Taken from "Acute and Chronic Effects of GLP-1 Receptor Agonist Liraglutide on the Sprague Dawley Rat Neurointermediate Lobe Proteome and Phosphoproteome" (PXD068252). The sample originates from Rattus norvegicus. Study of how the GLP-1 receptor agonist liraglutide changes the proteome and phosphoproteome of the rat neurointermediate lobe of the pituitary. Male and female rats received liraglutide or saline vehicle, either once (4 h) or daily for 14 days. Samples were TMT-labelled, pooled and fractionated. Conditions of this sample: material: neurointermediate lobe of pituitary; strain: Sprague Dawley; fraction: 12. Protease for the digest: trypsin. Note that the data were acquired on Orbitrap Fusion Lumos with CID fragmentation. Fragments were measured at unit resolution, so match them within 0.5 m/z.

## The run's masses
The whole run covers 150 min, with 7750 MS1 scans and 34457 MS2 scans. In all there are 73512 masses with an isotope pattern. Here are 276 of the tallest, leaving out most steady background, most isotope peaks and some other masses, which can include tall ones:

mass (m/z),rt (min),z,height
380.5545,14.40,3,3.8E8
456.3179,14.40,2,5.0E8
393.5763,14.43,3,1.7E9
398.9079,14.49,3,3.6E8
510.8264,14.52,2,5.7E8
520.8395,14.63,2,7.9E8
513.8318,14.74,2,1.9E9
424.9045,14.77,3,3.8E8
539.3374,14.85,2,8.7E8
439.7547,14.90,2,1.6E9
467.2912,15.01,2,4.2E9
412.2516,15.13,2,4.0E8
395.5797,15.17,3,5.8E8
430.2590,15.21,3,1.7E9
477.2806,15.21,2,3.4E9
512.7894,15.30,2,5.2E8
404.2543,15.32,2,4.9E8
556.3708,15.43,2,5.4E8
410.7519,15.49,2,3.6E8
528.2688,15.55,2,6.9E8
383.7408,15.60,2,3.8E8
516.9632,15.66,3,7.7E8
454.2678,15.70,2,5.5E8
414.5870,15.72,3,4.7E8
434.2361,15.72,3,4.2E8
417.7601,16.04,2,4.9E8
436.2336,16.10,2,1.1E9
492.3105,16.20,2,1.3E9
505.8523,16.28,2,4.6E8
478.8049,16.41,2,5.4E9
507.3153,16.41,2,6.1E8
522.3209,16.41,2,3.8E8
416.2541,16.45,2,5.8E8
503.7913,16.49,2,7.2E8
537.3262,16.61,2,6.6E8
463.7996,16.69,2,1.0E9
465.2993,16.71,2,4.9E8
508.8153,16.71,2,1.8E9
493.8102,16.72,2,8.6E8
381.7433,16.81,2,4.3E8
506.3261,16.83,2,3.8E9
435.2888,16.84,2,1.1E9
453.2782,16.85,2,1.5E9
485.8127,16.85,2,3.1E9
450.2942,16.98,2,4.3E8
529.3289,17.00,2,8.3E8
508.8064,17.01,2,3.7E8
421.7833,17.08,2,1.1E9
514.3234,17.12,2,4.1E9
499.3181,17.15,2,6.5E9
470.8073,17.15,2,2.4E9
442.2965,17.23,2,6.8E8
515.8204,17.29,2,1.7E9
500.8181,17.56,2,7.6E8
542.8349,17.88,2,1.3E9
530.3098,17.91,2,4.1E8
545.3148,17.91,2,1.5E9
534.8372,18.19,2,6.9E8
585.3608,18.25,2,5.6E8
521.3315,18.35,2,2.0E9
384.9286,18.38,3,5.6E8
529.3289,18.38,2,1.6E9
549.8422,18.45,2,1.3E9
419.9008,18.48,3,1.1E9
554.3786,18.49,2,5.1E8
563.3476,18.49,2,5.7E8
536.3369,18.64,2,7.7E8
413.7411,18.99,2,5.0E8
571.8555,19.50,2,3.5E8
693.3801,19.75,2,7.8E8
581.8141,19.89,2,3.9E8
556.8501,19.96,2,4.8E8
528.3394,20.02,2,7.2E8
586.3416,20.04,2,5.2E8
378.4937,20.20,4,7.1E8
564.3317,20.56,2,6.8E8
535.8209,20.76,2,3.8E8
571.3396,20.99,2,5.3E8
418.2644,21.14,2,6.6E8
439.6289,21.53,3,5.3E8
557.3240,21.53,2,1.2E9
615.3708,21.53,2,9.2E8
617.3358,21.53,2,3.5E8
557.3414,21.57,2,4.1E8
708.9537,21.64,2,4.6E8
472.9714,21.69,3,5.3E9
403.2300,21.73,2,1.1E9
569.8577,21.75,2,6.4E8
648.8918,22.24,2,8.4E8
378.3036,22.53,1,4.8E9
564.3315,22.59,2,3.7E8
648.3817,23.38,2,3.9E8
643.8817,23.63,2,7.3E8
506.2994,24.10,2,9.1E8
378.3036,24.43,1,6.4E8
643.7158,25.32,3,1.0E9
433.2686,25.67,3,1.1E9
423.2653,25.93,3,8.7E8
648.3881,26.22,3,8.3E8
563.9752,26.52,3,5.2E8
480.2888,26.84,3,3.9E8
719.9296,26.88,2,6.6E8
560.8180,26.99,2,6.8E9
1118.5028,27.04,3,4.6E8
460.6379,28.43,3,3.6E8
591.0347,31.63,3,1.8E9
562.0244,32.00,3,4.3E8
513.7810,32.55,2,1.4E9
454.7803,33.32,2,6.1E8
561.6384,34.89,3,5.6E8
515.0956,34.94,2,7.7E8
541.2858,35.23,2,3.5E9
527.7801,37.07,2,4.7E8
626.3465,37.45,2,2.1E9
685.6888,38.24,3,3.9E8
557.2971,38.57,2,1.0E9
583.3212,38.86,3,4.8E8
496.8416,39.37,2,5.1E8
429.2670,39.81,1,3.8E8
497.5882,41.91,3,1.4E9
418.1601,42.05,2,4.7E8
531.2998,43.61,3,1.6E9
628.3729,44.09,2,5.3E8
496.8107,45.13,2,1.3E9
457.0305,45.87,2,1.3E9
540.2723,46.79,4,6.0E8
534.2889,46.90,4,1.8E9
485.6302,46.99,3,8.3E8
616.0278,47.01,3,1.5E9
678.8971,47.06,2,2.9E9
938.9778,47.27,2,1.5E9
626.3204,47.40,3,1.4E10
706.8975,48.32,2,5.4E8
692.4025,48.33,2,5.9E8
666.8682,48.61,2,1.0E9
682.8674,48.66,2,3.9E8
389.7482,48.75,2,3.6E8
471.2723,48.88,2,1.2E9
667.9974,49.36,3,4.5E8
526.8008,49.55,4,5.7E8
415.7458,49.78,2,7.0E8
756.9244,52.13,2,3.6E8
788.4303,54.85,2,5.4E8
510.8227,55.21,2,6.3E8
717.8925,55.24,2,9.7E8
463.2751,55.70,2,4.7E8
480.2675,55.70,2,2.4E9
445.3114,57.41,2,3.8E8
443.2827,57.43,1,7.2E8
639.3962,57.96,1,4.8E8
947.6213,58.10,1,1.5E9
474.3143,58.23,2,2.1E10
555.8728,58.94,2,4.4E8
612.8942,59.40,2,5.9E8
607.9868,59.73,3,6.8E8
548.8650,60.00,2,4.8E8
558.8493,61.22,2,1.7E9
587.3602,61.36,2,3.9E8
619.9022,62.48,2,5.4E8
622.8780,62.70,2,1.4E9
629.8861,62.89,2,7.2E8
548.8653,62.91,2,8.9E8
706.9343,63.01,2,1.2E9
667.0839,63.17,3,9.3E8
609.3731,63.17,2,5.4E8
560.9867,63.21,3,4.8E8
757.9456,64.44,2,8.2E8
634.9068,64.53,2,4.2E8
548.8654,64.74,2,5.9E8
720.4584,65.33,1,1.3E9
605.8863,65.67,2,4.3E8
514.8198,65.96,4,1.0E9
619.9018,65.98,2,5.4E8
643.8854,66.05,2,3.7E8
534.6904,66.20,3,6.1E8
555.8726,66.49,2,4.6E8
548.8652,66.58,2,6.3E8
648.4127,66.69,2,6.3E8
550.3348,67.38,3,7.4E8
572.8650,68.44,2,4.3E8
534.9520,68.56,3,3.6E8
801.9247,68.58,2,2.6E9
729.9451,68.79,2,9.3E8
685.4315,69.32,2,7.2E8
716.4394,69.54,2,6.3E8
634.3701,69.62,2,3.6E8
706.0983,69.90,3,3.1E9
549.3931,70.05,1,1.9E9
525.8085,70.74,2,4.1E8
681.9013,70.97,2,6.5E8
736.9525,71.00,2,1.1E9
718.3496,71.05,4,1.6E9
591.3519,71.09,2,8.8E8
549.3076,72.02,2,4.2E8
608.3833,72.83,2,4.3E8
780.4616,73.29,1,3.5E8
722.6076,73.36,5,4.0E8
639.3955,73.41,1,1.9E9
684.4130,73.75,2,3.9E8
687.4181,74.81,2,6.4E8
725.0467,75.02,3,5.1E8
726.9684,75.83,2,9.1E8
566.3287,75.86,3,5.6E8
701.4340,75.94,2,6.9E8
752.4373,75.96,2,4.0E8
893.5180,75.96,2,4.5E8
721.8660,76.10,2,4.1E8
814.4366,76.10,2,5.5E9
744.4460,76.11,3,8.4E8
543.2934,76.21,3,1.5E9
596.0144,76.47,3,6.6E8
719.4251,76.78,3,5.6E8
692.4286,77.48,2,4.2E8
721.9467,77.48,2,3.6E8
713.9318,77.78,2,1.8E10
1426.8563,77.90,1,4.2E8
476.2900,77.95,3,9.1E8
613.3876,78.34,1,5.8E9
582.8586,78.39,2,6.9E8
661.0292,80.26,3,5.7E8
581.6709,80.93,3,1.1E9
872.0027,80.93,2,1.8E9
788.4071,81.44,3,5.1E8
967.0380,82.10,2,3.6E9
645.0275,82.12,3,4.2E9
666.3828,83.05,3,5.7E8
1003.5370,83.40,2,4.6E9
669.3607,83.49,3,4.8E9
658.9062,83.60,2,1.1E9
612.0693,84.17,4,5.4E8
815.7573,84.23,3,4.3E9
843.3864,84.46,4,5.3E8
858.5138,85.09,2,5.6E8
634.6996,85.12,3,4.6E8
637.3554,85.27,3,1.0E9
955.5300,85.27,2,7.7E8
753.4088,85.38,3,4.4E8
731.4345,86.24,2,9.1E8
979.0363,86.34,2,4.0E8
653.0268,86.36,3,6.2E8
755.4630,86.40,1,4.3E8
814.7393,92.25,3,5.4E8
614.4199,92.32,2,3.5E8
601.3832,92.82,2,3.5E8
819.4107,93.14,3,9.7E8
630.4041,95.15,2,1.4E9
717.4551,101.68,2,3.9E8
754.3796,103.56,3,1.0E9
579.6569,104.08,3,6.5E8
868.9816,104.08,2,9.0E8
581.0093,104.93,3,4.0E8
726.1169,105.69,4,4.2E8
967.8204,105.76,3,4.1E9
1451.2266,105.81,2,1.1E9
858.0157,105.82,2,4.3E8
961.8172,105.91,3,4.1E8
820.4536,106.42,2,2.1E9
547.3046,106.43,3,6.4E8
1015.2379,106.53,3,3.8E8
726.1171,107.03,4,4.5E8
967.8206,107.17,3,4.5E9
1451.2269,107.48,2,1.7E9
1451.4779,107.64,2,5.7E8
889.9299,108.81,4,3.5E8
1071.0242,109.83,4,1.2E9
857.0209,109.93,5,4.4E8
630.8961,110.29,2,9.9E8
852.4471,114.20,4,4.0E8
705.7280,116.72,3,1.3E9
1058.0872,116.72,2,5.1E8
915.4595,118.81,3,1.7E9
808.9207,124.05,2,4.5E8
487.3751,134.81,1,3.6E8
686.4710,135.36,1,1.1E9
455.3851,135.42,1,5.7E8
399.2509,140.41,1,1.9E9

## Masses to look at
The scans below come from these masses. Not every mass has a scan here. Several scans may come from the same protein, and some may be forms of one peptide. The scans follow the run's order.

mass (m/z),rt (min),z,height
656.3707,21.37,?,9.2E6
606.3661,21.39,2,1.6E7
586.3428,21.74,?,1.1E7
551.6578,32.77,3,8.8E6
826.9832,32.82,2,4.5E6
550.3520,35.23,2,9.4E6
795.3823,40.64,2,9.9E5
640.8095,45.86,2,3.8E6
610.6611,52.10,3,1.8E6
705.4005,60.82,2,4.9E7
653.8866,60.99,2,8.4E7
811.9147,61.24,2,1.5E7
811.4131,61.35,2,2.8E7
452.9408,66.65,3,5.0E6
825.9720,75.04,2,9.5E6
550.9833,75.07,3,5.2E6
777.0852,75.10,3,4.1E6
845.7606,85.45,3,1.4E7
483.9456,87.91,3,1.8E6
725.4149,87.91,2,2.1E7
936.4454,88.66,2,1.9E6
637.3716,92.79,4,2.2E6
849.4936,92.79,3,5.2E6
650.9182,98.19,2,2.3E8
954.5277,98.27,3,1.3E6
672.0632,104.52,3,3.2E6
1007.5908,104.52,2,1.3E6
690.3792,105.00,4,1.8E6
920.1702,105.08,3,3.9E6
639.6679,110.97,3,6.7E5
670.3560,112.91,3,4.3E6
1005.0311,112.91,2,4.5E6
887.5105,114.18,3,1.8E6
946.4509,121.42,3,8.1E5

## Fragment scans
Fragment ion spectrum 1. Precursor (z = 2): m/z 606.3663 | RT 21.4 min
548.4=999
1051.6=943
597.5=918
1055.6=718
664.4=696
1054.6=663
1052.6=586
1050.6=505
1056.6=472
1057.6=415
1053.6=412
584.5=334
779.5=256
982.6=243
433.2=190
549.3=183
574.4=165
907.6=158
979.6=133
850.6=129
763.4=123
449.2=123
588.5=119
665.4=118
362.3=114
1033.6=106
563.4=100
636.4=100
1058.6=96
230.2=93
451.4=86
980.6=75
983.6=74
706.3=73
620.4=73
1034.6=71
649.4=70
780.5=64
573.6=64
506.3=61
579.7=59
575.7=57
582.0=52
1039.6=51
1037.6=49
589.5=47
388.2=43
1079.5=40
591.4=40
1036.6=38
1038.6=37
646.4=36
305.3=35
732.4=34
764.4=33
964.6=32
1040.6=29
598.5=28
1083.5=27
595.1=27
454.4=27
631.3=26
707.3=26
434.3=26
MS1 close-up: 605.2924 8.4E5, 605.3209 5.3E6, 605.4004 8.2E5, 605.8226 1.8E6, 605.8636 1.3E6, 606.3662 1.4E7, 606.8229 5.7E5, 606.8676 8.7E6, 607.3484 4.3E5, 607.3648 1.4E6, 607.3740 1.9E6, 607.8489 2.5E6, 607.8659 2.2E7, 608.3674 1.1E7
Labelled peaks: 451.4 (y1) | 548.4 (y2) | 649.4 (y3) | 763.4 (y5) | 850.6 (y6) | 362.3 (b1) | 449.2 (b2) | 506.3 (b3) | 563.4 (b4) | 664.4 (b5) | 646.4 (b5-18) | 636.4 (a5) | 597.5 (precursor-18(2+)) | 549.3 (y2 13C) | 665.4 (b5 13C) | 764.4 (y5 13C)
Sequence: [TMTpro]-GSGGTPK[TMTpro] [0.99]
Protein: Cap-specific mRNA (nucleoside-2'-O-)-methyltransferase 1 (Cmtr1, Q5U2Z5)

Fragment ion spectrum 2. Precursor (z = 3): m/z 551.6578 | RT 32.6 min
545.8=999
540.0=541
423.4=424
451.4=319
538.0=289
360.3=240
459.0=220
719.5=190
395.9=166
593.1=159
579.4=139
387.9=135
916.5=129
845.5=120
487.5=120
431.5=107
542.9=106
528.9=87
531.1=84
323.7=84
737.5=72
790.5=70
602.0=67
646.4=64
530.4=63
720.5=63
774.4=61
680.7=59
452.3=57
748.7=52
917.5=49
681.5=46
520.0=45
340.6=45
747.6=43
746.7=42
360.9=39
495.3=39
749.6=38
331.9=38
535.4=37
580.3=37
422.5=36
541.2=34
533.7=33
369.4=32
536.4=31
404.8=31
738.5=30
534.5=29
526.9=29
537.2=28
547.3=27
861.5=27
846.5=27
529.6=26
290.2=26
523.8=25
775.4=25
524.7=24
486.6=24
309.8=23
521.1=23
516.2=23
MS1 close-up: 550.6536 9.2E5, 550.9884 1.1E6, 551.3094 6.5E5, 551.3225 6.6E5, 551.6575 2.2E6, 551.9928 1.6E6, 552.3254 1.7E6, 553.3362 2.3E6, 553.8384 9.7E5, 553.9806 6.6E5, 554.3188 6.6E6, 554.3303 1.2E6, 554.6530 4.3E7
Labelled peaks: 451.4 (y1) | 579.4 (y2) | 737.5 (y4) | 404.8 (y5(2+)) | 547.3 (b2) | 646.4 (b3) | 323.7 (b3(2+)) | 774.4 (b4) | 387.9 (b4(2+)) | 845.5 (b5) | 423.4 (b5(2+)) | 916.5 (b6) | 459.0 (b6(2+)) | 487.5 (b7(2+)) | 538.0 (b8(2+)) | 719.5 (y4-18) | 395.9 (y5-18(2+)) | 431.5 (y6-18(2+)) | 528.9 (b8-18(2+)) | 593.1 (b9-18(2+)) | 545.8 (precursor-18(3+)) | 452.3 (y1 13C) | 580.3 (y2 13C) | 738.5 (y4 13C) | 775.4 (b4 13C) | 846.5 (b5 13C) | 917.5 (b6 13C)
Sequence: [TMTpro]-QNVQAAGTQK[TMTpro] [0.99]
Protein: Deoxyguanosine kinase (Dguok, D3ZDE4)

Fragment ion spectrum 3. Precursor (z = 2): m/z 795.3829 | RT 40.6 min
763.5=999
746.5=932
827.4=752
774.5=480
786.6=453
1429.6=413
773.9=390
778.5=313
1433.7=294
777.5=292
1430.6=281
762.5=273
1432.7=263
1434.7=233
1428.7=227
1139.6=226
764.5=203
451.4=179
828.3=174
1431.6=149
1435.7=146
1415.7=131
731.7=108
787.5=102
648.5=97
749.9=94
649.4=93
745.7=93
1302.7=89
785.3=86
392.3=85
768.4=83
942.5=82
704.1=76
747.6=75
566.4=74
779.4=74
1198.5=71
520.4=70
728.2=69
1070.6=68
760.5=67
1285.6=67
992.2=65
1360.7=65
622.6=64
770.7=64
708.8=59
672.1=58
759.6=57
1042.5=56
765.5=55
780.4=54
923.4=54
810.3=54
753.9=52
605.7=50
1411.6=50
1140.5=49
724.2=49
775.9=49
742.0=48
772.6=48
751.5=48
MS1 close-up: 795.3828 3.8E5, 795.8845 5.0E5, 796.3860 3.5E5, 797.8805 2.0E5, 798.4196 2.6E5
Labelled peaks: 451.4 (y3) | 827.4 (y6) | 942.5 (y7) | 1070.6 (y8) | 1198.5 (y9) | 392.3 (b1) | 520.4 (b2) | 648.5 (b3) | 763.5 (b4) | 923.4 (b5) | 1139.6 (b7) | 1302.7 (b8) | 1415.7 (b9) | 810.3 (y6-17) | 746.5 (b4-17) | 1285.6 (b8-17) | 786.6 (precursor-18(2+)) | 747.6 (b4-17 13C) | 764.5 (b4 13C) | 828.3 (y6 13C) | 1140.5 (b7 13C)
Sequence: [TMTpro]-SQQDC[Carbamidomethyl]SEYLR [0.99]
Protein: ubiquitinyl hydrolase 1 (Usp38, D3Z8K5)

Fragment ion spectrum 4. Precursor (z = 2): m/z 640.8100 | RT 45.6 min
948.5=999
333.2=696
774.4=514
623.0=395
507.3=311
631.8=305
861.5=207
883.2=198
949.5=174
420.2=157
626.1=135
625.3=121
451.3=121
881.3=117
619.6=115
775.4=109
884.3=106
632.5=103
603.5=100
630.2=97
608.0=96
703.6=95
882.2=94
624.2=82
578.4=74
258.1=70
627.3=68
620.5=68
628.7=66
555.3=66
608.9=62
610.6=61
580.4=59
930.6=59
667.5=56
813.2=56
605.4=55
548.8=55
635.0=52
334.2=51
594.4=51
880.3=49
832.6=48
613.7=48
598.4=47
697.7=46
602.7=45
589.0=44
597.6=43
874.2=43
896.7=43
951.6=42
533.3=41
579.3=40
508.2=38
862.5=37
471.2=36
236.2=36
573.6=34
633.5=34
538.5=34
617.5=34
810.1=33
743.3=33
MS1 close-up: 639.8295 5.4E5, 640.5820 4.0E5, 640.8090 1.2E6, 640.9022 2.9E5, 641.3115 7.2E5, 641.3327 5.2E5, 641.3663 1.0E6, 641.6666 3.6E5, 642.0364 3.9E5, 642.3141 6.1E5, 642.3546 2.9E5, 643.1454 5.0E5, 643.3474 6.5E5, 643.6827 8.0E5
Labelled peaks: 236.2 (y2) | 333.2 (y3) | 420.2 (y4) | 507.3 (y5) | 578.4 (b3) | 774.4 (b5) | 861.5 (b6) | 948.5 (b7) | 930.6 (b7-18) | 631.8 (precursor-18(2+)) | 508.2 (y5 13C) | 775.4 (b5 13C) | 862.5 (b6 13C) | 949.5 (b7 13C)
Sequence: [TMTpro]-GTDPVSSPC[Carbamidomethyl]G [0.95]
Protein: Chloride channel CLIC-like protein 1 (Clcc1, Q9WU61)

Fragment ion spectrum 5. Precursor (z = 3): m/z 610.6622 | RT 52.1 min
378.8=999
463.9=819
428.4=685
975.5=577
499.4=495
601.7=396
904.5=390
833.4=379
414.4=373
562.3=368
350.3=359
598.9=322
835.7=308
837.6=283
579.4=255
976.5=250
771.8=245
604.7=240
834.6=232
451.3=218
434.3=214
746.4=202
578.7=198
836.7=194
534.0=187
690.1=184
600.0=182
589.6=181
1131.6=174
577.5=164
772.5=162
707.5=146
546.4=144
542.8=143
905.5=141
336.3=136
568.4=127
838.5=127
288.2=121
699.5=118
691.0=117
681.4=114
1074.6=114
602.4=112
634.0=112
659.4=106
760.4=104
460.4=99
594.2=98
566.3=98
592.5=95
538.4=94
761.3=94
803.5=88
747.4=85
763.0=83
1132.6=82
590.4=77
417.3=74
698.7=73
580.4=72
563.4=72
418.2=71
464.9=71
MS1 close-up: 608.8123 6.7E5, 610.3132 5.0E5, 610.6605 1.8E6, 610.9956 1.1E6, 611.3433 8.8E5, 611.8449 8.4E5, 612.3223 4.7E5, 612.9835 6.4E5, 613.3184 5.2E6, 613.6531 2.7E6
Labelled peaks: 288.2 (y2) | 546.4 (y4) | 659.4 (y5) | 746.4 (y6) | 833.4 (y7) | 904.5 (y8) | 975.5 (y9) | 1074.6 (y10) | 1131.6 (y11) | 566.3 (y11(2+)) | 434.3 (b1) | 562.3 (b2) | 350.3 (b3(2+)) | 378.8 (b4(2+)) | 428.4 (b5(2+)) | 463.9 (b6(2+)) | 499.4 (b7(2+)) | 542.8 (b8(2+)) | 707.5 (b11(2+)) | 681.4 (b3-18) | 577.5 (b9-18(2+)) | 634.0 (b10-18(2+)) | 763.0 (b12-18(2+)) | 604.7 (precursor-18(3+)) | 563.4 (b2 13C) | 747.4 (y6 13C) | 834.6 (y7 13C) | 905.5 (y8 13C) | 976.5 (y9 13C) | 1132.6 (y11 13C)
Sequence: [TMTpro]-EQHGVAASSLEELR [0.99]
Protein: DNA fragmentation factor subunit alpha (Dffa, A0ABK0LL66)

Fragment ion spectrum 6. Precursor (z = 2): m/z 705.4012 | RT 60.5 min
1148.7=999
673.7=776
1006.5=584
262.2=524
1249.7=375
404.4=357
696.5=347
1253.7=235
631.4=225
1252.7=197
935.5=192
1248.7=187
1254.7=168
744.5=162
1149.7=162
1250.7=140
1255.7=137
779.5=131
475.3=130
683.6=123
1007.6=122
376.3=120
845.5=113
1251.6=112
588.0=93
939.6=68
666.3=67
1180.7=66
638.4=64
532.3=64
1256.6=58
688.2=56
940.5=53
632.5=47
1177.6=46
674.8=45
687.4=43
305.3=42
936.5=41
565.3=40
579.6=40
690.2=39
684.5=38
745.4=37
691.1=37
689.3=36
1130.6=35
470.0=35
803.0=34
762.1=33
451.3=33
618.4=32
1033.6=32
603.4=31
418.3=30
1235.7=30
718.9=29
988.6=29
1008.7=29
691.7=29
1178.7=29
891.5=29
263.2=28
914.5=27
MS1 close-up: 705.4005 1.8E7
Labelled peaks: 262.2 (y2) | 565.3 (y5) | 666.3 (y6) | 779.5 (y7) | 935.5 (y9) | 1006.5 (y10) | 404.4 (b1) | 475.3 (b2) | 532.3 (b3) | 631.4 (b4) | 744.5 (b5) | 845.5 (b6) | 1033.6 (b8) | 1148.7 (b9) | 1235.7 (b10) | 988.6 (y10-18) | 914.5 (b7-18) | 1130.6 (b9-18) | 376.3 (a1) | 603.4 (a4) | 696.5 (precursor-18(2+)) | 632.5 (b4 13C) | 745.4 (b5 13C) | 936.5 (y9 13C) | 1007.6 (y10 13C) | 1149.7 (b9 13C)
Sequence: [TMTpro]-VAGVLTSTDSR [0.99]
Protein: Metalloendopeptidase (Tll1, D3Z8U5)

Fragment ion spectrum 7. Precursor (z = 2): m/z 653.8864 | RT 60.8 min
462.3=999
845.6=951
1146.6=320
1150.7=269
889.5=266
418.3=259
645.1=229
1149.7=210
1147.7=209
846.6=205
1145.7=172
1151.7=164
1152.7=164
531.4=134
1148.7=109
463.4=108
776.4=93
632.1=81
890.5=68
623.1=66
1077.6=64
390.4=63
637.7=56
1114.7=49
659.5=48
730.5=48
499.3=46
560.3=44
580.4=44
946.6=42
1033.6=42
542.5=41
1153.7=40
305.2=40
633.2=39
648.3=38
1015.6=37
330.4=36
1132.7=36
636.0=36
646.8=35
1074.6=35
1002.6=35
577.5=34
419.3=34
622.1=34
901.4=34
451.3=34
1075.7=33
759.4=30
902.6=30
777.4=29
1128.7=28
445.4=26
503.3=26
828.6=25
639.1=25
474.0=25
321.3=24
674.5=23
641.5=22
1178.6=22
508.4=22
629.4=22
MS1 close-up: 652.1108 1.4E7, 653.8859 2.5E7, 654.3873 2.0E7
Labelled peaks: 462.3 (y4) | 648.3 (y6) | 776.4 (y7) | 889.5 (y8) | 418.3 (b1) | 531.4 (b2) | 659.5 (b3) | 730.5 (b4) | 845.6 (b5) | 946.6 (b6) | 1033.6 (b7) | 1132.7 (b8) | 560.3 (y5-17) | 759.4 (y7-17) | 641.5 (b3-18) | 828.6 (b5-17) | 1015.6 (b7-18) | 1114.7 (b8-18) | 390.4 (a1) | 645.1 (precursor-18(2+)) | 419.3 (b1 13C) | 463.4 (y4 13C) | 777.4 (y7 13C) | 846.6 (b5 13C) | 890.5 (y8 13C)
Sequence: [TMTpro]-LLQADTSVR [0.99]
Protein: Deoxyguanosine kinase (Dguok, D3ZDE4)

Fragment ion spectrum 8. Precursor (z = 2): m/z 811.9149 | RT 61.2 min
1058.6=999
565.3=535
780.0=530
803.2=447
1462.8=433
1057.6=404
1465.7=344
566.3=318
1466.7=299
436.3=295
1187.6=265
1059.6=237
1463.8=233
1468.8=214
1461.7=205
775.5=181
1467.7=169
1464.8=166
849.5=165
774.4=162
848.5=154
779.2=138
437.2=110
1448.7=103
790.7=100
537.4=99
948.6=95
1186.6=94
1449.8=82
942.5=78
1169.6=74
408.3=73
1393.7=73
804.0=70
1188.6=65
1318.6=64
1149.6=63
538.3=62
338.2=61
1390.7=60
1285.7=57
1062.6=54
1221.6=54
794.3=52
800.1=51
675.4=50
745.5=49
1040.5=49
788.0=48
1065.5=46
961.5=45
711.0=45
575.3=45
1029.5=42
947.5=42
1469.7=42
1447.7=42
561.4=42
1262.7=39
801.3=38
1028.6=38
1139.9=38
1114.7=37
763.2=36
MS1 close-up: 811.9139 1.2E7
Labelled peaks: 561.4 (y5) | 675.4 (y6) | 338.2 (y6(2+)) | 774.4 (y7) | 1057.6 (y10) | 1186.6 (y11) | 436.3 (b1) | 565.3 (b2) | 848.5 (b5) | 947.5 (b6) | 1318.6 (b10) | 1447.7 (b11) | 942.5 (y9-18) | 1040.5 (y10-17) | 1169.6 (y11-17) | 408.3 (a1) | 537.4 (a2) | 437.2 (b1 13C)
Sequence: [TMTpro]-MEPGEVNSLGER with an M+1 precursor [0.98]
Protein: Metalloendopeptidase (Tll1, D3Z8U5)

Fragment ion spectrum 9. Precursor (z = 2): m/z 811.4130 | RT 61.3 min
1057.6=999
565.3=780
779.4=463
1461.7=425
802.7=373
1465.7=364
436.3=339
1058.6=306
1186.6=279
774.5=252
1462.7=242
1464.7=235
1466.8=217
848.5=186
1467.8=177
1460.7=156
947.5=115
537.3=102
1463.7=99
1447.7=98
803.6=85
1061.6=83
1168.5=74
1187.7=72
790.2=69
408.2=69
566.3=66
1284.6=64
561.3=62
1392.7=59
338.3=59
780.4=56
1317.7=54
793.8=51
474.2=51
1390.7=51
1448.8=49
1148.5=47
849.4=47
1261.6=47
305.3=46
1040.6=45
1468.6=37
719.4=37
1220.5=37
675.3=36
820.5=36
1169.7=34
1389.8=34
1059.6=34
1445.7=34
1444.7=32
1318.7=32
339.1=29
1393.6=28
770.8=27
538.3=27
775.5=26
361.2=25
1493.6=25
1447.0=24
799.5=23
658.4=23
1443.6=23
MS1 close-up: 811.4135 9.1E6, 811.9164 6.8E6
Labelled peaks: 361.2 (y3) | 474.2 (y4) | 561.3 (y5) | 675.3 (y6) | 338.3 (y6(2+)) | 774.5 (y7) | 1057.6 (y10) | 1186.6 (y11) | 436.3 (b1) | 565.3 (b2) | 719.4 (b4) | 848.5 (b5) | 947.5 (b6) | 1061.6 (b7) | 1148.5 (b8) | 1261.6 (b9) | 1318.7 (b10) | 1447.7 (b11) | 658.4 (y6-17) | 1040.6 (y10-17) | 1168.5 (y11-18) | 408.2 (a1) | 537.3 (a2) | 820.5 (a5) | 802.7 (precursor-18(2+)) | 566.3 (b2 13C) | 775.5 (y7 13C) | 849.4 (b5 13C) | 1058.6 (y10 13C) | 1187.7 (y11 13C) | 1448.8 (b11 13C)
Sequence: [TMTpro]-MEPGEVNSLGER [0.99]
Protein: Metalloendopeptidase (Tll1, D3Z8U5)

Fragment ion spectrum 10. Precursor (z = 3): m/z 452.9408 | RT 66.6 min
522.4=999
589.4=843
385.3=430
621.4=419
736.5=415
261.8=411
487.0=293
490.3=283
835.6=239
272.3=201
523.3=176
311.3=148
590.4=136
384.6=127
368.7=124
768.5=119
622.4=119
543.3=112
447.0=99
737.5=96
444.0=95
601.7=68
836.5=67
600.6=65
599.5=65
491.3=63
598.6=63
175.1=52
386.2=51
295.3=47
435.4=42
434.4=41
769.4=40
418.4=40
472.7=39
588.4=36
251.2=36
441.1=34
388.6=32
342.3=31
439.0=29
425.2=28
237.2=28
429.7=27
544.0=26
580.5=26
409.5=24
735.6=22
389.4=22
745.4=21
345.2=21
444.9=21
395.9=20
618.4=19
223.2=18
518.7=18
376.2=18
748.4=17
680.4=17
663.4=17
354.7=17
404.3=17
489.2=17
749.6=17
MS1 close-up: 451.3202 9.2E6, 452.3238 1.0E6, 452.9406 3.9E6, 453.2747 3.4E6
Labelled peaks: 175.1 (y1) | 272.3 (y2) | 385.3 (y3) | 522.4 (y4) | 261.8 (y4(2+)) | 621.4 (y5) | 311.3 (y5(2+)) | 768.5 (y6) | 384.6 (y6(2+)) | 434.4 (y7(2+)) | 376.2 (b1) | 490.3 (b2) | 589.4 (b3) | 736.5 (b4) | 368.7 (b4(2+)) | 835.6 (b5) | 418.4 (b5(2+)) | 487.0 (b6(2+)) | 543.3 (b7(2+)) | 447.0 (precursor-18(3+)) | 386.2 (y3 13C) | 523.3 (y4 13C) | 590.4 (b3 13C) | 622.4 (y5 13C) | 737.5 (b4 13C) | 769.4 (y6 13C) | 836.5 (b5 13C)
Sequence: [TMTpro]-ANVFVHLPR [0.99]
Protein: Insulin-like growth factor-binding protein complex acid labile subunit (Igfals, F1LRE2)

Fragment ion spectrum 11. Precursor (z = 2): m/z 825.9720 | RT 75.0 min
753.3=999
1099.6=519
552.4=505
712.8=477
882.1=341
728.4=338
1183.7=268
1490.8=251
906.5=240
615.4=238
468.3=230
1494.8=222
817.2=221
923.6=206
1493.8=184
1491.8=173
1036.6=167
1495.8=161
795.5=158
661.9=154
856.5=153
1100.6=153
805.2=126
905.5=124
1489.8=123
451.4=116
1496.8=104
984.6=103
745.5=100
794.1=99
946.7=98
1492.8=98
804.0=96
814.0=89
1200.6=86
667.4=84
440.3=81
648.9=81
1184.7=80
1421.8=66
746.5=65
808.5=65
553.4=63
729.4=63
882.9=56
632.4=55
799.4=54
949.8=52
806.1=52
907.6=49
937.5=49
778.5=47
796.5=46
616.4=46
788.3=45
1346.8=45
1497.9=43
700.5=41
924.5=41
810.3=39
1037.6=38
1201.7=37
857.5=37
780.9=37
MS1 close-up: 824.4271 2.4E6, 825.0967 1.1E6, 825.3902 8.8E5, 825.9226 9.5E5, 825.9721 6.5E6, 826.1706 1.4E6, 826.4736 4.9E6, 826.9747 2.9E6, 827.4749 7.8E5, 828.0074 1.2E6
Labelled peaks: 451.4 (y1) | 552.4 (y2) | 667.4 (y3) | 795.5 (y4) | 923.6 (y5) | 1036.6 (y6) | 1183.7 (y7) | 468.3 (b1) | 615.4 (b2) | 728.4 (b3) | 856.5 (b4) | 984.6 (b5) | 1099.6 (b6) | 1200.6 (b7) | 778.5 (y4-17) | 905.5 (y5-18) | 906.5 (y5-17) | 440.3 (a1) | 700.5 (a3) | 817.2 (precursor-18(2+)) | 553.4 (y2 13C) | 616.4 (b2 13C) | 729.4 (b3 13C) | 796.5 (y4 13C) | 857.5 (b4 13C) | 907.6 (y5-17 13C) | 924.5 (y5 13C) | 1037.6 (y6 13C) | 1100.6 (b6 13C) | 1184.7 (y7 13C) | 1201.7 (b7 13C)
Sequence: [TMTpro]-YFIQQDTK[TMTpro] [0.99]
Protein: Annexin A2 (Anxa2, Q07936)

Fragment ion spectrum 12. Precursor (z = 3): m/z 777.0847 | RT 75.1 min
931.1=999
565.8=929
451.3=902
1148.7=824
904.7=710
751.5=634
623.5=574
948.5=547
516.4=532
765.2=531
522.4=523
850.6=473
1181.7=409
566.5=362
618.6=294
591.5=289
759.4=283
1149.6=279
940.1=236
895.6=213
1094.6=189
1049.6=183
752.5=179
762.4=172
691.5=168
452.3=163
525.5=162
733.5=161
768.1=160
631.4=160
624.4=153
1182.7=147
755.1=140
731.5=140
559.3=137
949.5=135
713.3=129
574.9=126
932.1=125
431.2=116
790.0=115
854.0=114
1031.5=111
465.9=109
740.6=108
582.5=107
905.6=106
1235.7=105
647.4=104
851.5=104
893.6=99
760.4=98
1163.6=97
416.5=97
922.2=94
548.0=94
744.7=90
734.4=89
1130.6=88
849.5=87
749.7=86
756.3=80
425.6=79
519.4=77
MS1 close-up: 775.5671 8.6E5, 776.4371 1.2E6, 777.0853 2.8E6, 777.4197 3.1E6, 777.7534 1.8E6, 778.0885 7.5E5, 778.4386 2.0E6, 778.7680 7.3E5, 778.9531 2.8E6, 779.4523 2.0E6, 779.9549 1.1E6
Labelled peaks: 451.3 (y1) | 522.4 (y2) | 623.5 (y3) | 751.5 (y4) | 850.6 (y5) | 1094.6 (y7) | 548.0 (y7(2+)) | 1181.7 (y8) | 591.5 (y8(2+)) | 691.5 (y10(2+)) | 519.4 (b2) | 647.4 (b3) | 762.4 (b4) | 849.5 (b5) | 948.5 (b6) | 1049.6 (b7) | 1148.7 (b8) | 574.9 (b8(2+)) | 1235.7 (b9) | 618.6 (b9(2+)) | 740.6 (b11(2+)) | 790.0 (b12(2+)) | 854.0 (b13(2+)) | 904.7 (b14(2+)) | 940.1 (b15(2+)) | 733.5 (y4-18) | 1031.5 (b7-18) | 1130.6 (b8-18) | 565.8 (b8-18(2+)) | 895.6 (b14-18(2+)) | 931.1 (b15-18(2+)) | 452.3 (y1 13C) | 624.4 (y3 13C) | 734.4 (y4-18 13C) | 752.5 (y4 13C) | 851.5 (y5 13C) | 949.5 (b6 13C) | 1149.6 (b8 13C) | 1182.7 (y8 13C)
Sequence: [TMTpro]-DVQDSVTVSN[Deamidated]EVQTAK[TMTpro] [0.95]
Protein: F-actin-capping protein subunit alpha-1 (Capza1, B2GUZ5)

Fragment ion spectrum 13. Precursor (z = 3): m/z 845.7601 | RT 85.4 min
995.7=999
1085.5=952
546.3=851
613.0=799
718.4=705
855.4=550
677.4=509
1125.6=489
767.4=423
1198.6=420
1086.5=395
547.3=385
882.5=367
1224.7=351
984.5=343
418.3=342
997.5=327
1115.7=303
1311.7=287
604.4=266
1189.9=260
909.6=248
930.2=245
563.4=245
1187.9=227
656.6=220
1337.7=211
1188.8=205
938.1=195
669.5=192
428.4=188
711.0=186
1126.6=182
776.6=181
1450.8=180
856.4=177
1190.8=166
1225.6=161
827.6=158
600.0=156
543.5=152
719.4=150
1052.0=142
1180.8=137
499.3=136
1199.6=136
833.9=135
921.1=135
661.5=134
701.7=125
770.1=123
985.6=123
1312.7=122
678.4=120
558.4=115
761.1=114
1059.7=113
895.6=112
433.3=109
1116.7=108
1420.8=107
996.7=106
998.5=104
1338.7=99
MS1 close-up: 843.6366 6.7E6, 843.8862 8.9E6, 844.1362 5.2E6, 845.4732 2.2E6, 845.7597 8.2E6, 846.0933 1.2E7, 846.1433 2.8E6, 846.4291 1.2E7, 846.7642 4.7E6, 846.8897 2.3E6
Labelled peaks: 433.3 (y4) | 546.3 (y5) | 661.5 (y6) | 718.4 (y7) | 855.4 (y8) | 428.4 (y8(2+)) | 984.5 (y9) | 1085.5 (y10) | 543.5 (y10(2+)) | 1198.6 (y11) | 600.0 (y11(2+)) | 1311.7 (y12) | 656.6 (y12(2+)) | 770.1 (y14(2+)) | 827.6 (y15(2+)) | 1059.7 (y19(2+)) | 418.3 (b1) | 604.4 (b3) | 767.4 (b4) | 882.5 (b5) | 997.5 (b6) | 1125.6 (b7) | 1224.7 (b8) | 613.0 (b8(2+)) | 1337.7 (b9) | 1450.8 (b10) | 776.6 (b11(2+)) | 909.6 (b13(2+)) | 938.1 (b14(2+)) | 995.7 (b15(2+)) | 1052.0 (b16(2+)) | 719.4 (y7 13C) | 856.4 (y8 13C) | 985.6 (y9 13C) | 998.5 (b6 13C) | 1086.5 (y10 13C) | 1126.6 (b7 13C) | 1199.6 (y11 13C) | 1225.6 (b8 13C) | 1312.7 (y12 13C) | 1338.7 (b9 13C)
Sequence: [TMTpro]-IEGYDDQVLITEHGDLGNSR [0.99]
Protein: F-actin-capping protein subunit alpha-1 (Capza1, B2GUZ5)

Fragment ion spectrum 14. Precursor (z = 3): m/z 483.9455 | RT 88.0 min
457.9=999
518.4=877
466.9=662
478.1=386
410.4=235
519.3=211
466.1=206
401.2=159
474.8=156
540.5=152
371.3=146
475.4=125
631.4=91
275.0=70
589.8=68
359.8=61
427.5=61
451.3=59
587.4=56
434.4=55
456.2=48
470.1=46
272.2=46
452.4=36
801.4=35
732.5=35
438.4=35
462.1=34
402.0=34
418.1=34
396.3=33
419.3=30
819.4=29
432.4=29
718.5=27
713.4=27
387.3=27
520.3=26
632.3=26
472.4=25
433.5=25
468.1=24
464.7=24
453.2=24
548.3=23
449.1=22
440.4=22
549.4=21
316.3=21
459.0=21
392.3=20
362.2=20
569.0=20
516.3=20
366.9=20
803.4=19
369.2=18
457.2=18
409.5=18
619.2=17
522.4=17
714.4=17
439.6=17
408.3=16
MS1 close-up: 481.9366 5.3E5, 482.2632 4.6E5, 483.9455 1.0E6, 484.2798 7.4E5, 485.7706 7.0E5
Labelled peaks: 272.2 (y2) | 371.3 (y3) | 518.4 (y4) | 631.4 (y5) | 316.3 (y5(2+)) | 732.5 (y6) | 362.2 (b1) | 587.4 (b3) | 718.5 (b4) | 819.4 (b5) | 410.4 (b5(2+)) | 466.9 (b6(2+)) | 540.5 (b7(2+)) | 401.2 (b5-18(2+)) | 457.9 (b6-18(2+)) | 478.1 (precursor-18(3+)) | 519.3 (y4 13C) | 632.3 (y5 13C)
Sequence: [TMTpro]-GPQMTLFVPR [0.99]
Protein: Beta-galactosidase (Glb1, A6I3N5)

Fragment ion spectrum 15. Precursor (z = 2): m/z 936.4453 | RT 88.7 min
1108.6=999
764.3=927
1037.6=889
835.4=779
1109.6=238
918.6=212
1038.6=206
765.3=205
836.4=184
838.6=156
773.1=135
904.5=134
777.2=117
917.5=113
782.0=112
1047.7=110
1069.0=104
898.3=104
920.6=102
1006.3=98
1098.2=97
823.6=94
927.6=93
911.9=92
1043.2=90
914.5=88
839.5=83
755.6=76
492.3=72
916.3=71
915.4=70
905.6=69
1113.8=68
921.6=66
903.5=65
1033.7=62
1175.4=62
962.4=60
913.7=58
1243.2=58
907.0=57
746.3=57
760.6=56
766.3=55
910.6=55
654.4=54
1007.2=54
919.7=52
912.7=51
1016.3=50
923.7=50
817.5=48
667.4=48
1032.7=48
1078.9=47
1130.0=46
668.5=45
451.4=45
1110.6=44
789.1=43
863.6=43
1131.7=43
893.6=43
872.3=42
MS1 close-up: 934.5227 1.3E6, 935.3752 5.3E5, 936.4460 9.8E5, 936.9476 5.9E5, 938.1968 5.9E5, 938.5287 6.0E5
Labelled peaks: 667.4 (y5) | 764.3 (y6) | 835.4 (y7) | 1037.6 (b6) | 1108.6 (b7) | 746.3 (y6-18) | 817.5 (y7-18) | 920.6 (b5-18) | 910.6 (a5) | 927.6 (precursor-18(2+)) | 765.3 (y6 13C) | 836.4 (y7 13C) | 921.6 (b5-18 13C) | 1038.6 (b6 13C) | 1109.6 (b7 13C)
Sequence: [TMTpro]-C[Carbamidomethyl]IC[Carbamidomethyl]TVVAPQQTMC[Carbamidomethyl] [0.60]; or other [0.40]
Protein: Noelin (Olfm1, Q62609), if the peptide is right

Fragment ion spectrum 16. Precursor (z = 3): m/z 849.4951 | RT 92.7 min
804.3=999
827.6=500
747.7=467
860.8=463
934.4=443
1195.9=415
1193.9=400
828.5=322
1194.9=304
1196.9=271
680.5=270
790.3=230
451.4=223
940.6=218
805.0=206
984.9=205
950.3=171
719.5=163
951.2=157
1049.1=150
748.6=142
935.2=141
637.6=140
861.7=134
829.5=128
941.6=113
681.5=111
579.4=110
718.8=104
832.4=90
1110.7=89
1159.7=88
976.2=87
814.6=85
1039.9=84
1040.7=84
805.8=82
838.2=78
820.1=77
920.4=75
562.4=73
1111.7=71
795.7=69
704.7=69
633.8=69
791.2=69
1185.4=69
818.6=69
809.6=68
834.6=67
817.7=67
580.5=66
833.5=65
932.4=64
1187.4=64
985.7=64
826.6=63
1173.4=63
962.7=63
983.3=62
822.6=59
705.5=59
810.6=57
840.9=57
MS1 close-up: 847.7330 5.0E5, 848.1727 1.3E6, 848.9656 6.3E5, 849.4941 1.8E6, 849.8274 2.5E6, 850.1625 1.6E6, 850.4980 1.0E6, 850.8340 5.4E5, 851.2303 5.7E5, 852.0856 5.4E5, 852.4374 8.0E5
Labelled peaks: 451.4 (y1) | 579.4 (y2) | 680.5 (y3) | 827.6 (y4) | 940.6 (y5) | 1110.7 (y7) | 1159.7 (b4) | 718.8 (b6(2+)) | 747.7 (b7(2+)) | 804.3 (b8(2+)) | 860.8 (b9(2+)) | 934.4 (b10(2+)) | 984.9 (b11(2+)) | 562.4 (y2-17) | 809.6 (y4-18) | 637.6 (y8(2+) or b5(2+)) | 1039.9 (b12-18(2+) or y12(2+)) | 681.5 (y3 13C) | 828.5 (y4 13C) | 941.6 (y5 13C) | 1111.7 (y7 13C)
Sequence: [TMTpro]-YK[TMTpro]VC[Carbamidomethyl]NYGLIFTQK[TMTpro] [0.99]
Protein: Non-selective voltage-gated ion channel VDAC3 (Vdac3, Q9R1Z0)

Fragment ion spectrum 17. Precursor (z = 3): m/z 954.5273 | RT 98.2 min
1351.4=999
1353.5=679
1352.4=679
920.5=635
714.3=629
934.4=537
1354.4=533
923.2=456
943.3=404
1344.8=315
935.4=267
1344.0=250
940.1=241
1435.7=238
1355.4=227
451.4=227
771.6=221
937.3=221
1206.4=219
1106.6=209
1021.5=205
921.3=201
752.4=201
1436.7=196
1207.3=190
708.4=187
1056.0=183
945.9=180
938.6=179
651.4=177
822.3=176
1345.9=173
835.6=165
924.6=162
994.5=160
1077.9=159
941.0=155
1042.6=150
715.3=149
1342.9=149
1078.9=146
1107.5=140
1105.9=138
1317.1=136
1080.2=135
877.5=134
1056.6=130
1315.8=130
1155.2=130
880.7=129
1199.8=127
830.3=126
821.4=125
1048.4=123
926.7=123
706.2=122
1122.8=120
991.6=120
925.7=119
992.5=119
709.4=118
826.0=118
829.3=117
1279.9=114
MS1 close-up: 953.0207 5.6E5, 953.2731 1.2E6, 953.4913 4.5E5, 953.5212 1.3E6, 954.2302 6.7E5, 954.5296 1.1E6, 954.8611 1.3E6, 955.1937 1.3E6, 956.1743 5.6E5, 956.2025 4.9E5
Labelled peaks: 451.4 (y1) | 651.4 (y3) | 752.4 (y4) | 994.5 (y6) | 714.3 (y7(2+)) | 771.6 (y8(2+)) | 1077.9 (y13(2+)) | 708.4 (b3) | 821.4 (b4) | 1021.5 (b6) | 1435.7 (b9) | 991.6 (b11(2+)) | 1056.0 (b12(2+)) | 1105.9 (b13(2+)) | 1206.4 (b15(2+)) | 934.4 (b5 or b10(2+)) | 1436.7 (b9 13C)
Sequence: [TMTpro]-C[Carbamidomethyl]NEIISWLDK[TMTpro]NQTAEK[TMTpro] [0.99]
Protein: Heat shock cognate 71 kDa protein (Hspa8, P63018)

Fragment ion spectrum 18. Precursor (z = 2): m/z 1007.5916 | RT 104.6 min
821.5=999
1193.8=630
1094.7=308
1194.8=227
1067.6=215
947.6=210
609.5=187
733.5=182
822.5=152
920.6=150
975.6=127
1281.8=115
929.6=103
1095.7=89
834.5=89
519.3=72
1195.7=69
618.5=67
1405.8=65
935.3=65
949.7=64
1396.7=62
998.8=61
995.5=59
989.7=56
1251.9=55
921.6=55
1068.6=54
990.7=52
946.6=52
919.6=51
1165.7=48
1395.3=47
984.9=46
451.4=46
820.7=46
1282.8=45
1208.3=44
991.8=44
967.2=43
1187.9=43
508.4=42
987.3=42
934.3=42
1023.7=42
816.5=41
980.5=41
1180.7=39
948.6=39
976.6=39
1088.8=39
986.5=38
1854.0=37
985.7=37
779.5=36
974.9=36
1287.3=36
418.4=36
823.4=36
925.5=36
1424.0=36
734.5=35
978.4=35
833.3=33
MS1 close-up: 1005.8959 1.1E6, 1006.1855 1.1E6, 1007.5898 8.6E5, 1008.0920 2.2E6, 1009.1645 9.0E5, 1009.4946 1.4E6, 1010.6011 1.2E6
Labelled peaks: 451.4 (y1) | 508.4 (y2) | 609.5 (y3) | 821.5 (y5) | 920.6 (y6) | 1067.6 (y7) | 1180.7 (y8) | 1281.8 (y9) | 1396.7 (y10) | 418.4 (b1) | 519.3 (b2) | 618.5 (b3) | 733.5 (b4) | 834.5 (b5) | 947.6 (b6) | 1094.7 (b7) | 1193.8 (b8) | 1405.8 (b10) | 816.5 (b5-18) | 929.6 (b6-18) | 919.6 (a6) | 998.8 (precursor-18(2+)) | 734.5 (b4 13C) | 822.5 (y5 13C) | 921.6 (y6 13C) | 948.6 (b6 13C) | 1068.6 (y7 13C) | 1095.7 (b7 13C) | 1194.8 (b8 13C) | 1282.8 (y9 13C)
Sequence: [TMTpro]-LTVDTIFVPN[Deamidated]TGK[TMTpro] [0.99]
Protein: Non-selective voltage-gated ion channel VDAC3 (Vdac3, Q9R1Z0)

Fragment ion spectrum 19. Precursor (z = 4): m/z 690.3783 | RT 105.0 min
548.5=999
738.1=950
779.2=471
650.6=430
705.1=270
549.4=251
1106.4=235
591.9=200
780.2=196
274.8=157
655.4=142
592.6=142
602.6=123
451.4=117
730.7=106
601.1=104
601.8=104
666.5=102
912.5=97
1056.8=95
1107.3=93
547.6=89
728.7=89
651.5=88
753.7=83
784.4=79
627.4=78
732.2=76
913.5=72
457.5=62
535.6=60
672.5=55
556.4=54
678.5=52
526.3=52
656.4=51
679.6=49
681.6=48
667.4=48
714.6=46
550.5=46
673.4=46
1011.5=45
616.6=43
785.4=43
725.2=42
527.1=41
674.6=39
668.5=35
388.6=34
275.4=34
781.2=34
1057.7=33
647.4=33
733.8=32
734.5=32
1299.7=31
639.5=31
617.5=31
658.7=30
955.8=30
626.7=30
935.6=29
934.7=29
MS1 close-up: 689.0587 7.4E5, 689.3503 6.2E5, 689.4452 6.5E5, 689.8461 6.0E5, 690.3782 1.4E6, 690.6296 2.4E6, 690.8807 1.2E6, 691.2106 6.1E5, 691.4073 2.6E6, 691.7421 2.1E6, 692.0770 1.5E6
Labelled peaks: 451.4 (y1) | 548.5 (y2) | 274.8 (y2(2+)) | 647.4 (y3) | 601.8 (y8(2+)) | 666.5 (y9(2+)) | 730.7 (y10(2+)) | 601.1 (b9(2+)) | 1299.7 (b10) | 650.6 (b10(2+)) | 714.6 (b11(2+)) | 779.2 (b12(2+)) | 1056.8 (b17(2+)) | 1106.4 (b18(2+)) | 549.4 (y2 13C)
Sequence: [TMTpro]-GFSFVASSLVQEPSQQDVPK[TMTpro] [0.90]
Protein: Ribosomal protein S6 kinase (Rps6ka2, A0A8I6AWJ2)

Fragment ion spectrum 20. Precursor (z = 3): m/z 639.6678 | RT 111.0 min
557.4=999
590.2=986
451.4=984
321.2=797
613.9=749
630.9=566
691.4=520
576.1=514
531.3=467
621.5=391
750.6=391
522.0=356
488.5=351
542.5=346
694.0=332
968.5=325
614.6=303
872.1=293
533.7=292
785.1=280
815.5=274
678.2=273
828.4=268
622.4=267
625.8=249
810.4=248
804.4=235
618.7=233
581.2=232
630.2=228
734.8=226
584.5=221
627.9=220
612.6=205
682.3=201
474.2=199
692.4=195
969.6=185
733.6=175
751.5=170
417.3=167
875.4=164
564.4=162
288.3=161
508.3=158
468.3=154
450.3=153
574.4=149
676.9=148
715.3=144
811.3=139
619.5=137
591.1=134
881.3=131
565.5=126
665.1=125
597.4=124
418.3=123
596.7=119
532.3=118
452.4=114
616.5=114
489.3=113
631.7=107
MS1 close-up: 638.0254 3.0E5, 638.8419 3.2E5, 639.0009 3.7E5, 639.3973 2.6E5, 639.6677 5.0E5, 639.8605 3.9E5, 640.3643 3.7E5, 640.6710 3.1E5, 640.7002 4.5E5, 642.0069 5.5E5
Labelled peaks: 288.3 (y2) | 417.3 (y3) | 474.2 (y4) | 531.3 (y5) | 691.4 (y6) | 804.4 (y7) | 875.4 (y8) | 584.5 (y10(2+)) | 522.0 (b7(2+)) | 557.4 (b8(2+)) | 613.9 (b9(2+)) | 694.0 (b10(2+)) | 815.5 (b13(2+)) | 872.1 (b14(2+)) | 750.6 (b5 or b12(2+)) | 532.3 (y5 13C) | 692.4 (y6 13C)
Sequence: [TMTpro]-GFAAVYEAIC[Carbamidomethyl]GGEIR [0.90]
Protein: Metalloendopeptidase (Tll1, D3Z8U5)

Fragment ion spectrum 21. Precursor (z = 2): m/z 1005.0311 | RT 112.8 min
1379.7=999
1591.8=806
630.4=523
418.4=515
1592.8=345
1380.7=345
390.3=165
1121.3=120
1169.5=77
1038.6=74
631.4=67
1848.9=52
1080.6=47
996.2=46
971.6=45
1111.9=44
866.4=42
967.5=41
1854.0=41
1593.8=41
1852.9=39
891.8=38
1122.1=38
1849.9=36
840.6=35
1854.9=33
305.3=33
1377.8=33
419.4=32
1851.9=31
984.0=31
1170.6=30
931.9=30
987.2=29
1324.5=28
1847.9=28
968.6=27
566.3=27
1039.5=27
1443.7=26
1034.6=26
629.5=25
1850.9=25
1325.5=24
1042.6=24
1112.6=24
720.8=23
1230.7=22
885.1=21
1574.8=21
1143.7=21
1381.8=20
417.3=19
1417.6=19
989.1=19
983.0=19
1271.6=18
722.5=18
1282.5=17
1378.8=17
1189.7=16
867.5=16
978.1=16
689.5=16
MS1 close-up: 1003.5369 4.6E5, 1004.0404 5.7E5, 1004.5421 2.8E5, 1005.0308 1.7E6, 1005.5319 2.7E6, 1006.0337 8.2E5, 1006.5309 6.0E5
Labelled peaks: 566.3 (y4) | 866.4 (y7) | 967.5 (y8) | 1038.6 (y9) | 1169.5 (y10) | 1379.7 (y12) | 1591.8 (y14) | 418.4 (b1) | 630.4 (b3) | 840.6 (b5) | 971.6 (b6) | 1042.6 (b7) | 1143.7 (b8) | 1443.7 (b11) | 417.3 (y3-18) | 390.3 (a1) | 996.2 (precursor-18(2+)) | 419.4 (b1 13C) | 631.4 (b3 13C) | 867.5 (y7 13C) | 968.6 (y8 13C) | 1039.5 (y9 13C) | 1170.6 (y10 13C) | 1380.7 (y12 13C) | 1592.8 (y14 13C)
Sequence: [TMTpro]-IPDPLMATGNEMFIR [0.99]
Protein: Metalloendopeptidase (Tll1, D3Z8U5)

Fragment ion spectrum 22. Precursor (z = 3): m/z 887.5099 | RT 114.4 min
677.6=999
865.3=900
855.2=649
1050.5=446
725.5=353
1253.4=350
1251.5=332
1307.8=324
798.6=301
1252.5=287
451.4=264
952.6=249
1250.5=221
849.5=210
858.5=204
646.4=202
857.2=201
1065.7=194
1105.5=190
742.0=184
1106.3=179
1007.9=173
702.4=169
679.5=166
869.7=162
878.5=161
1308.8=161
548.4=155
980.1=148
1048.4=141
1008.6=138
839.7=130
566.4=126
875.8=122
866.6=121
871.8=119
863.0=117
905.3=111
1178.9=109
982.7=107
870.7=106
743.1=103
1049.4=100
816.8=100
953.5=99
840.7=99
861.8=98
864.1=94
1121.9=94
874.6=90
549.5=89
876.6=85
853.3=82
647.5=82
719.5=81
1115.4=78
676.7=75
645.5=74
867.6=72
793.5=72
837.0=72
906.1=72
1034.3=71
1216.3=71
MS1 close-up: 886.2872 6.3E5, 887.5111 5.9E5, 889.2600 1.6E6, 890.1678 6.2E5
Labelled peaks: 451.4 (y1) | 566.4 (y2) | 679.5 (y3) | 952.6 (y5) | 1065.7 (y6) | 1178.9 (y7) | 1307.8 (y8) | 646.4 (b3) | 677.6 (b6(2+)) | 742.0 (b7(2+)) | 798.6 (b8(2+)) | 855.2 (b9(2+)) | 1048.4 (b12(2+)) | 548.4 (y2-18) | 645.5 (y8-18(2+)) | 982.7 (b11-18(2+)) | 647.5 (b3 13C) | 953.5 (y5 13C) | 1308.8 (y8 13C)
Sequence: [TMTpro]-ILDK[TMTpro]C[Carbamidomethyl]N[Deamidated]EIISWLDK[TMTpro] [0.95]
Protein: Heat shock cognate 71 kDa protein (Hspa8, P63018)

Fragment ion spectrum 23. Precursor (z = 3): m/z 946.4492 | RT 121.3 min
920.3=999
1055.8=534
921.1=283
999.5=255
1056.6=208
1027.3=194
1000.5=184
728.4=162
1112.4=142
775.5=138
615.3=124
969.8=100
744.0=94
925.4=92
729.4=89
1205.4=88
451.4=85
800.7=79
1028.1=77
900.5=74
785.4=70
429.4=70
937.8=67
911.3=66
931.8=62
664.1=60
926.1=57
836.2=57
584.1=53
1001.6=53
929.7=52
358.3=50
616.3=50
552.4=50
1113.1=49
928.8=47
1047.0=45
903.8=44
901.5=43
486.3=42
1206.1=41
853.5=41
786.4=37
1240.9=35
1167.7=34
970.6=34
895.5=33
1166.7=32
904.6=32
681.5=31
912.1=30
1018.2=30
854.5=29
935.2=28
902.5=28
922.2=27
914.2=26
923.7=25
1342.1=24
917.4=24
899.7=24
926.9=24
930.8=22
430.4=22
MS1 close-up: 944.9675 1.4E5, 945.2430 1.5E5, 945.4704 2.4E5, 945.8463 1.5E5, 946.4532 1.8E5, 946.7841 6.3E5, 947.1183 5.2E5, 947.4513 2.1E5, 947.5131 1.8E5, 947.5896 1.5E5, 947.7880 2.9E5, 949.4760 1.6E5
Labelled peaks: 451.4 (y1) | 552.4 (y2) | 681.5 (y3) | 853.5 (y5) | 1166.7 (y8) | 744.0 (y10(2+)) | 920.3 (y14(2+)) | 969.8 (y15(2+)) | 1027.3 (y16(2+)) | 1055.8 (y17(2+)) | 1112.4 (y18(2+)) | 1205.4 (y20(2+)) | 1240.9 (y21(2+)) | 358.3 (b3) | 429.4 (b4) | 486.3 (b5) | 615.3 (b6) | 728.4 (b7) | 785.4 (b8) | 900.5 (b9) | 999.5 (b10) | 1167.7 (b12) | 430.4 (b4 13C) | 616.3 (b6 13C) | 729.4 (b7 13C) | 786.4 (b8 13C) | 854.5 (y5 13C) | 901.5 (b9 13C) | 1000.5 (b10 13C)
Sequence: [Acetyl]-MLAAGEIGDVPAALC[Carbamidomethyl]C[Carbamidomethyl]PESGDETK[TMTpro] [0.99]
Protein: RAD50-interacting protein 1 (Rint1, A0A8I5ZVY6)

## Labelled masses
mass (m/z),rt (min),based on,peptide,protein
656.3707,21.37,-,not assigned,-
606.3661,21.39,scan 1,[TMTpro]-GSGGTPK[TMTpro],Cmtr1
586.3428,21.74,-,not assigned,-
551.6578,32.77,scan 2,[TMTpro]-QNVQAAGTQK[TMTpro],Dguok
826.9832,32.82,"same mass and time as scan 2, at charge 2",[TMTpro]-QNVQAAGTQK[TMTpro],Dguok
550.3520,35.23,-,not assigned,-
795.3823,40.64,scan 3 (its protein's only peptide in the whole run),[TMTpro]-SQQDC[Carbamidomethyl]SEYLR,Usp38 (rests on one peptide)
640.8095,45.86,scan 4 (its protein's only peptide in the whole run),[TMTpro]-GTDPVSSPC[Carbamidomethyl]G,Clcc1 (rests on one peptide)
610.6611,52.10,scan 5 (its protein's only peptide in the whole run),[TMTpro]-EQHGVAASSLEELR,Dffa (rests on one peptide)
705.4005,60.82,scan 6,[TMTpro]-VAGVLTSTDSR,Tll1
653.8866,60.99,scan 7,[TMTpro]-LLQADTSVR,Dguok
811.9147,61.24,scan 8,[TMTpro]-MEPGEVNSLGER with an M+1 precursor,Tll1
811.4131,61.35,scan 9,[TMTpro]-MEPGEVNSLGER,Tll1
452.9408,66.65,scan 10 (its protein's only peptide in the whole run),[TMTpro]-ANVFVHLPR,Igfals (rests on one peptide)
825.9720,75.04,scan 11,[TMTpro]-YFIQQDTK[TMTpro],Anxa2
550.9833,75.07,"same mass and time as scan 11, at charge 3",[TMTpro]-YFIQQDTK[TMTpro],Anxa2
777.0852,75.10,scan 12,[TMTpro]-DVQDSVTVSN[Deamidated]EVQTAK[TMTpro],Capza1
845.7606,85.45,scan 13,[TMTpro]-IEGYDDQVLITEHGDLGNSR,Capza1
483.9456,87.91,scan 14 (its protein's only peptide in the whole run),[TMTpro]-GPQMTLFVPR,Glb1 (rests on one peptide)
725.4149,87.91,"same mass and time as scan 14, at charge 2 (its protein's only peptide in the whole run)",[TMTpro]-GPQMTLFVPR,Glb1 (rests on one peptide)
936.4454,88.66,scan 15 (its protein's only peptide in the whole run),[TMTpro]-C[Carbamidomethyl]IC[Carbamidomethyl]TVVAPQQTMC[Carbamidomethyl] (uncertain),"Olfm1, if the peptide is right (rests on one peptide)"
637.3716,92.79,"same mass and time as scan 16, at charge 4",[TMTpro]-YK[TMTpro]VC[Carbamidomethyl]NYGLIFTQK[TMTpro],Vdac3
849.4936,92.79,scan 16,[TMTpro]-YK[TMTpro]VC[Carbamidomethyl]NYGLIFTQK[TMTpro],Vdac3
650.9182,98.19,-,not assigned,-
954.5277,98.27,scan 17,[TMTpro]-C[Carbamidomethyl]NEIISWLDK[TMTpro]NQTAEK[TMTpro],Hspa8
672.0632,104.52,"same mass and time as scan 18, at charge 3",[TMTpro]-LTVDTIFVPN[Deamidated]TGK[TMTpro],Vdac3
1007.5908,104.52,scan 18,[TMTpro]-LTVDTIFVPN[Deamidated]TGK[TMTpro],Vdac3
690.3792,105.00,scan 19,[TMTpro]-GFSFVASSLVQEPSQQDVPK[TMTpro],Rps6ka2
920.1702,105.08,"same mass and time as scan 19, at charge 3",[TMTpro]-GFSFVASSLVQEPSQQDVPK[TMTpro],Rps6ka2
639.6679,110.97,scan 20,[TMTpro]-GFAAVYEAIC[Carbamidomethyl]GGEIR,Tll1
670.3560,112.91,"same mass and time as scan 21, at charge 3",[TMTpro]-IPDPLMATGNEMFIR,Tll1
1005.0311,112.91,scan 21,[TMTpro]-IPDPLMATGNEMFIR,Tll1
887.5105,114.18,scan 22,[TMTpro]-ILDK[TMTpro]C[Carbamidomethyl]N[Deamidated]EIISWLDK[TMTpro],Hspa8
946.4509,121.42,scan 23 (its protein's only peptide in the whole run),[Acetyl]-MLAAGEIGDVPAALC[Carbamidomethyl]C[Carbamidomethyl]PESGDETK[TMTpro],Rint1 (rests on one peptide)

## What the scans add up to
- Scans 2 and 7: 2 peptides of Deoxyguanosine kinase (Dguok, D3ZDE4). These scans cover residues 76-85 and 130-138 of its 334 residues.
- Scans 6, 8, 9, 20 and 21: 4 peptides of Metalloendopeptidase (Tll1, D3Z8U5). These scans cover residues 279-290, 428-438, 453-467 and 853-867 of its 1013 residues.
- Scans 12 and 13: 2 peptides of F-actin-capping protein subunit alpha-1 (Capza1, B2GUZ5). These scans cover residues 67-86 and 211-226 of its 286 residues.
- Scans 16 and 18: 2 peptides of Non-selective voltage-gated ion channel VDAC3 (Vdac3, Q9R1Z0). These scans cover residues 62-74 and 97-109 of its 283 residues.
- Scans 17 and 22: 2 peptides of Heat shock cognate 71 kDa protein (Hspa8, P63018). These scans cover residues 570-589 of its 646 residues.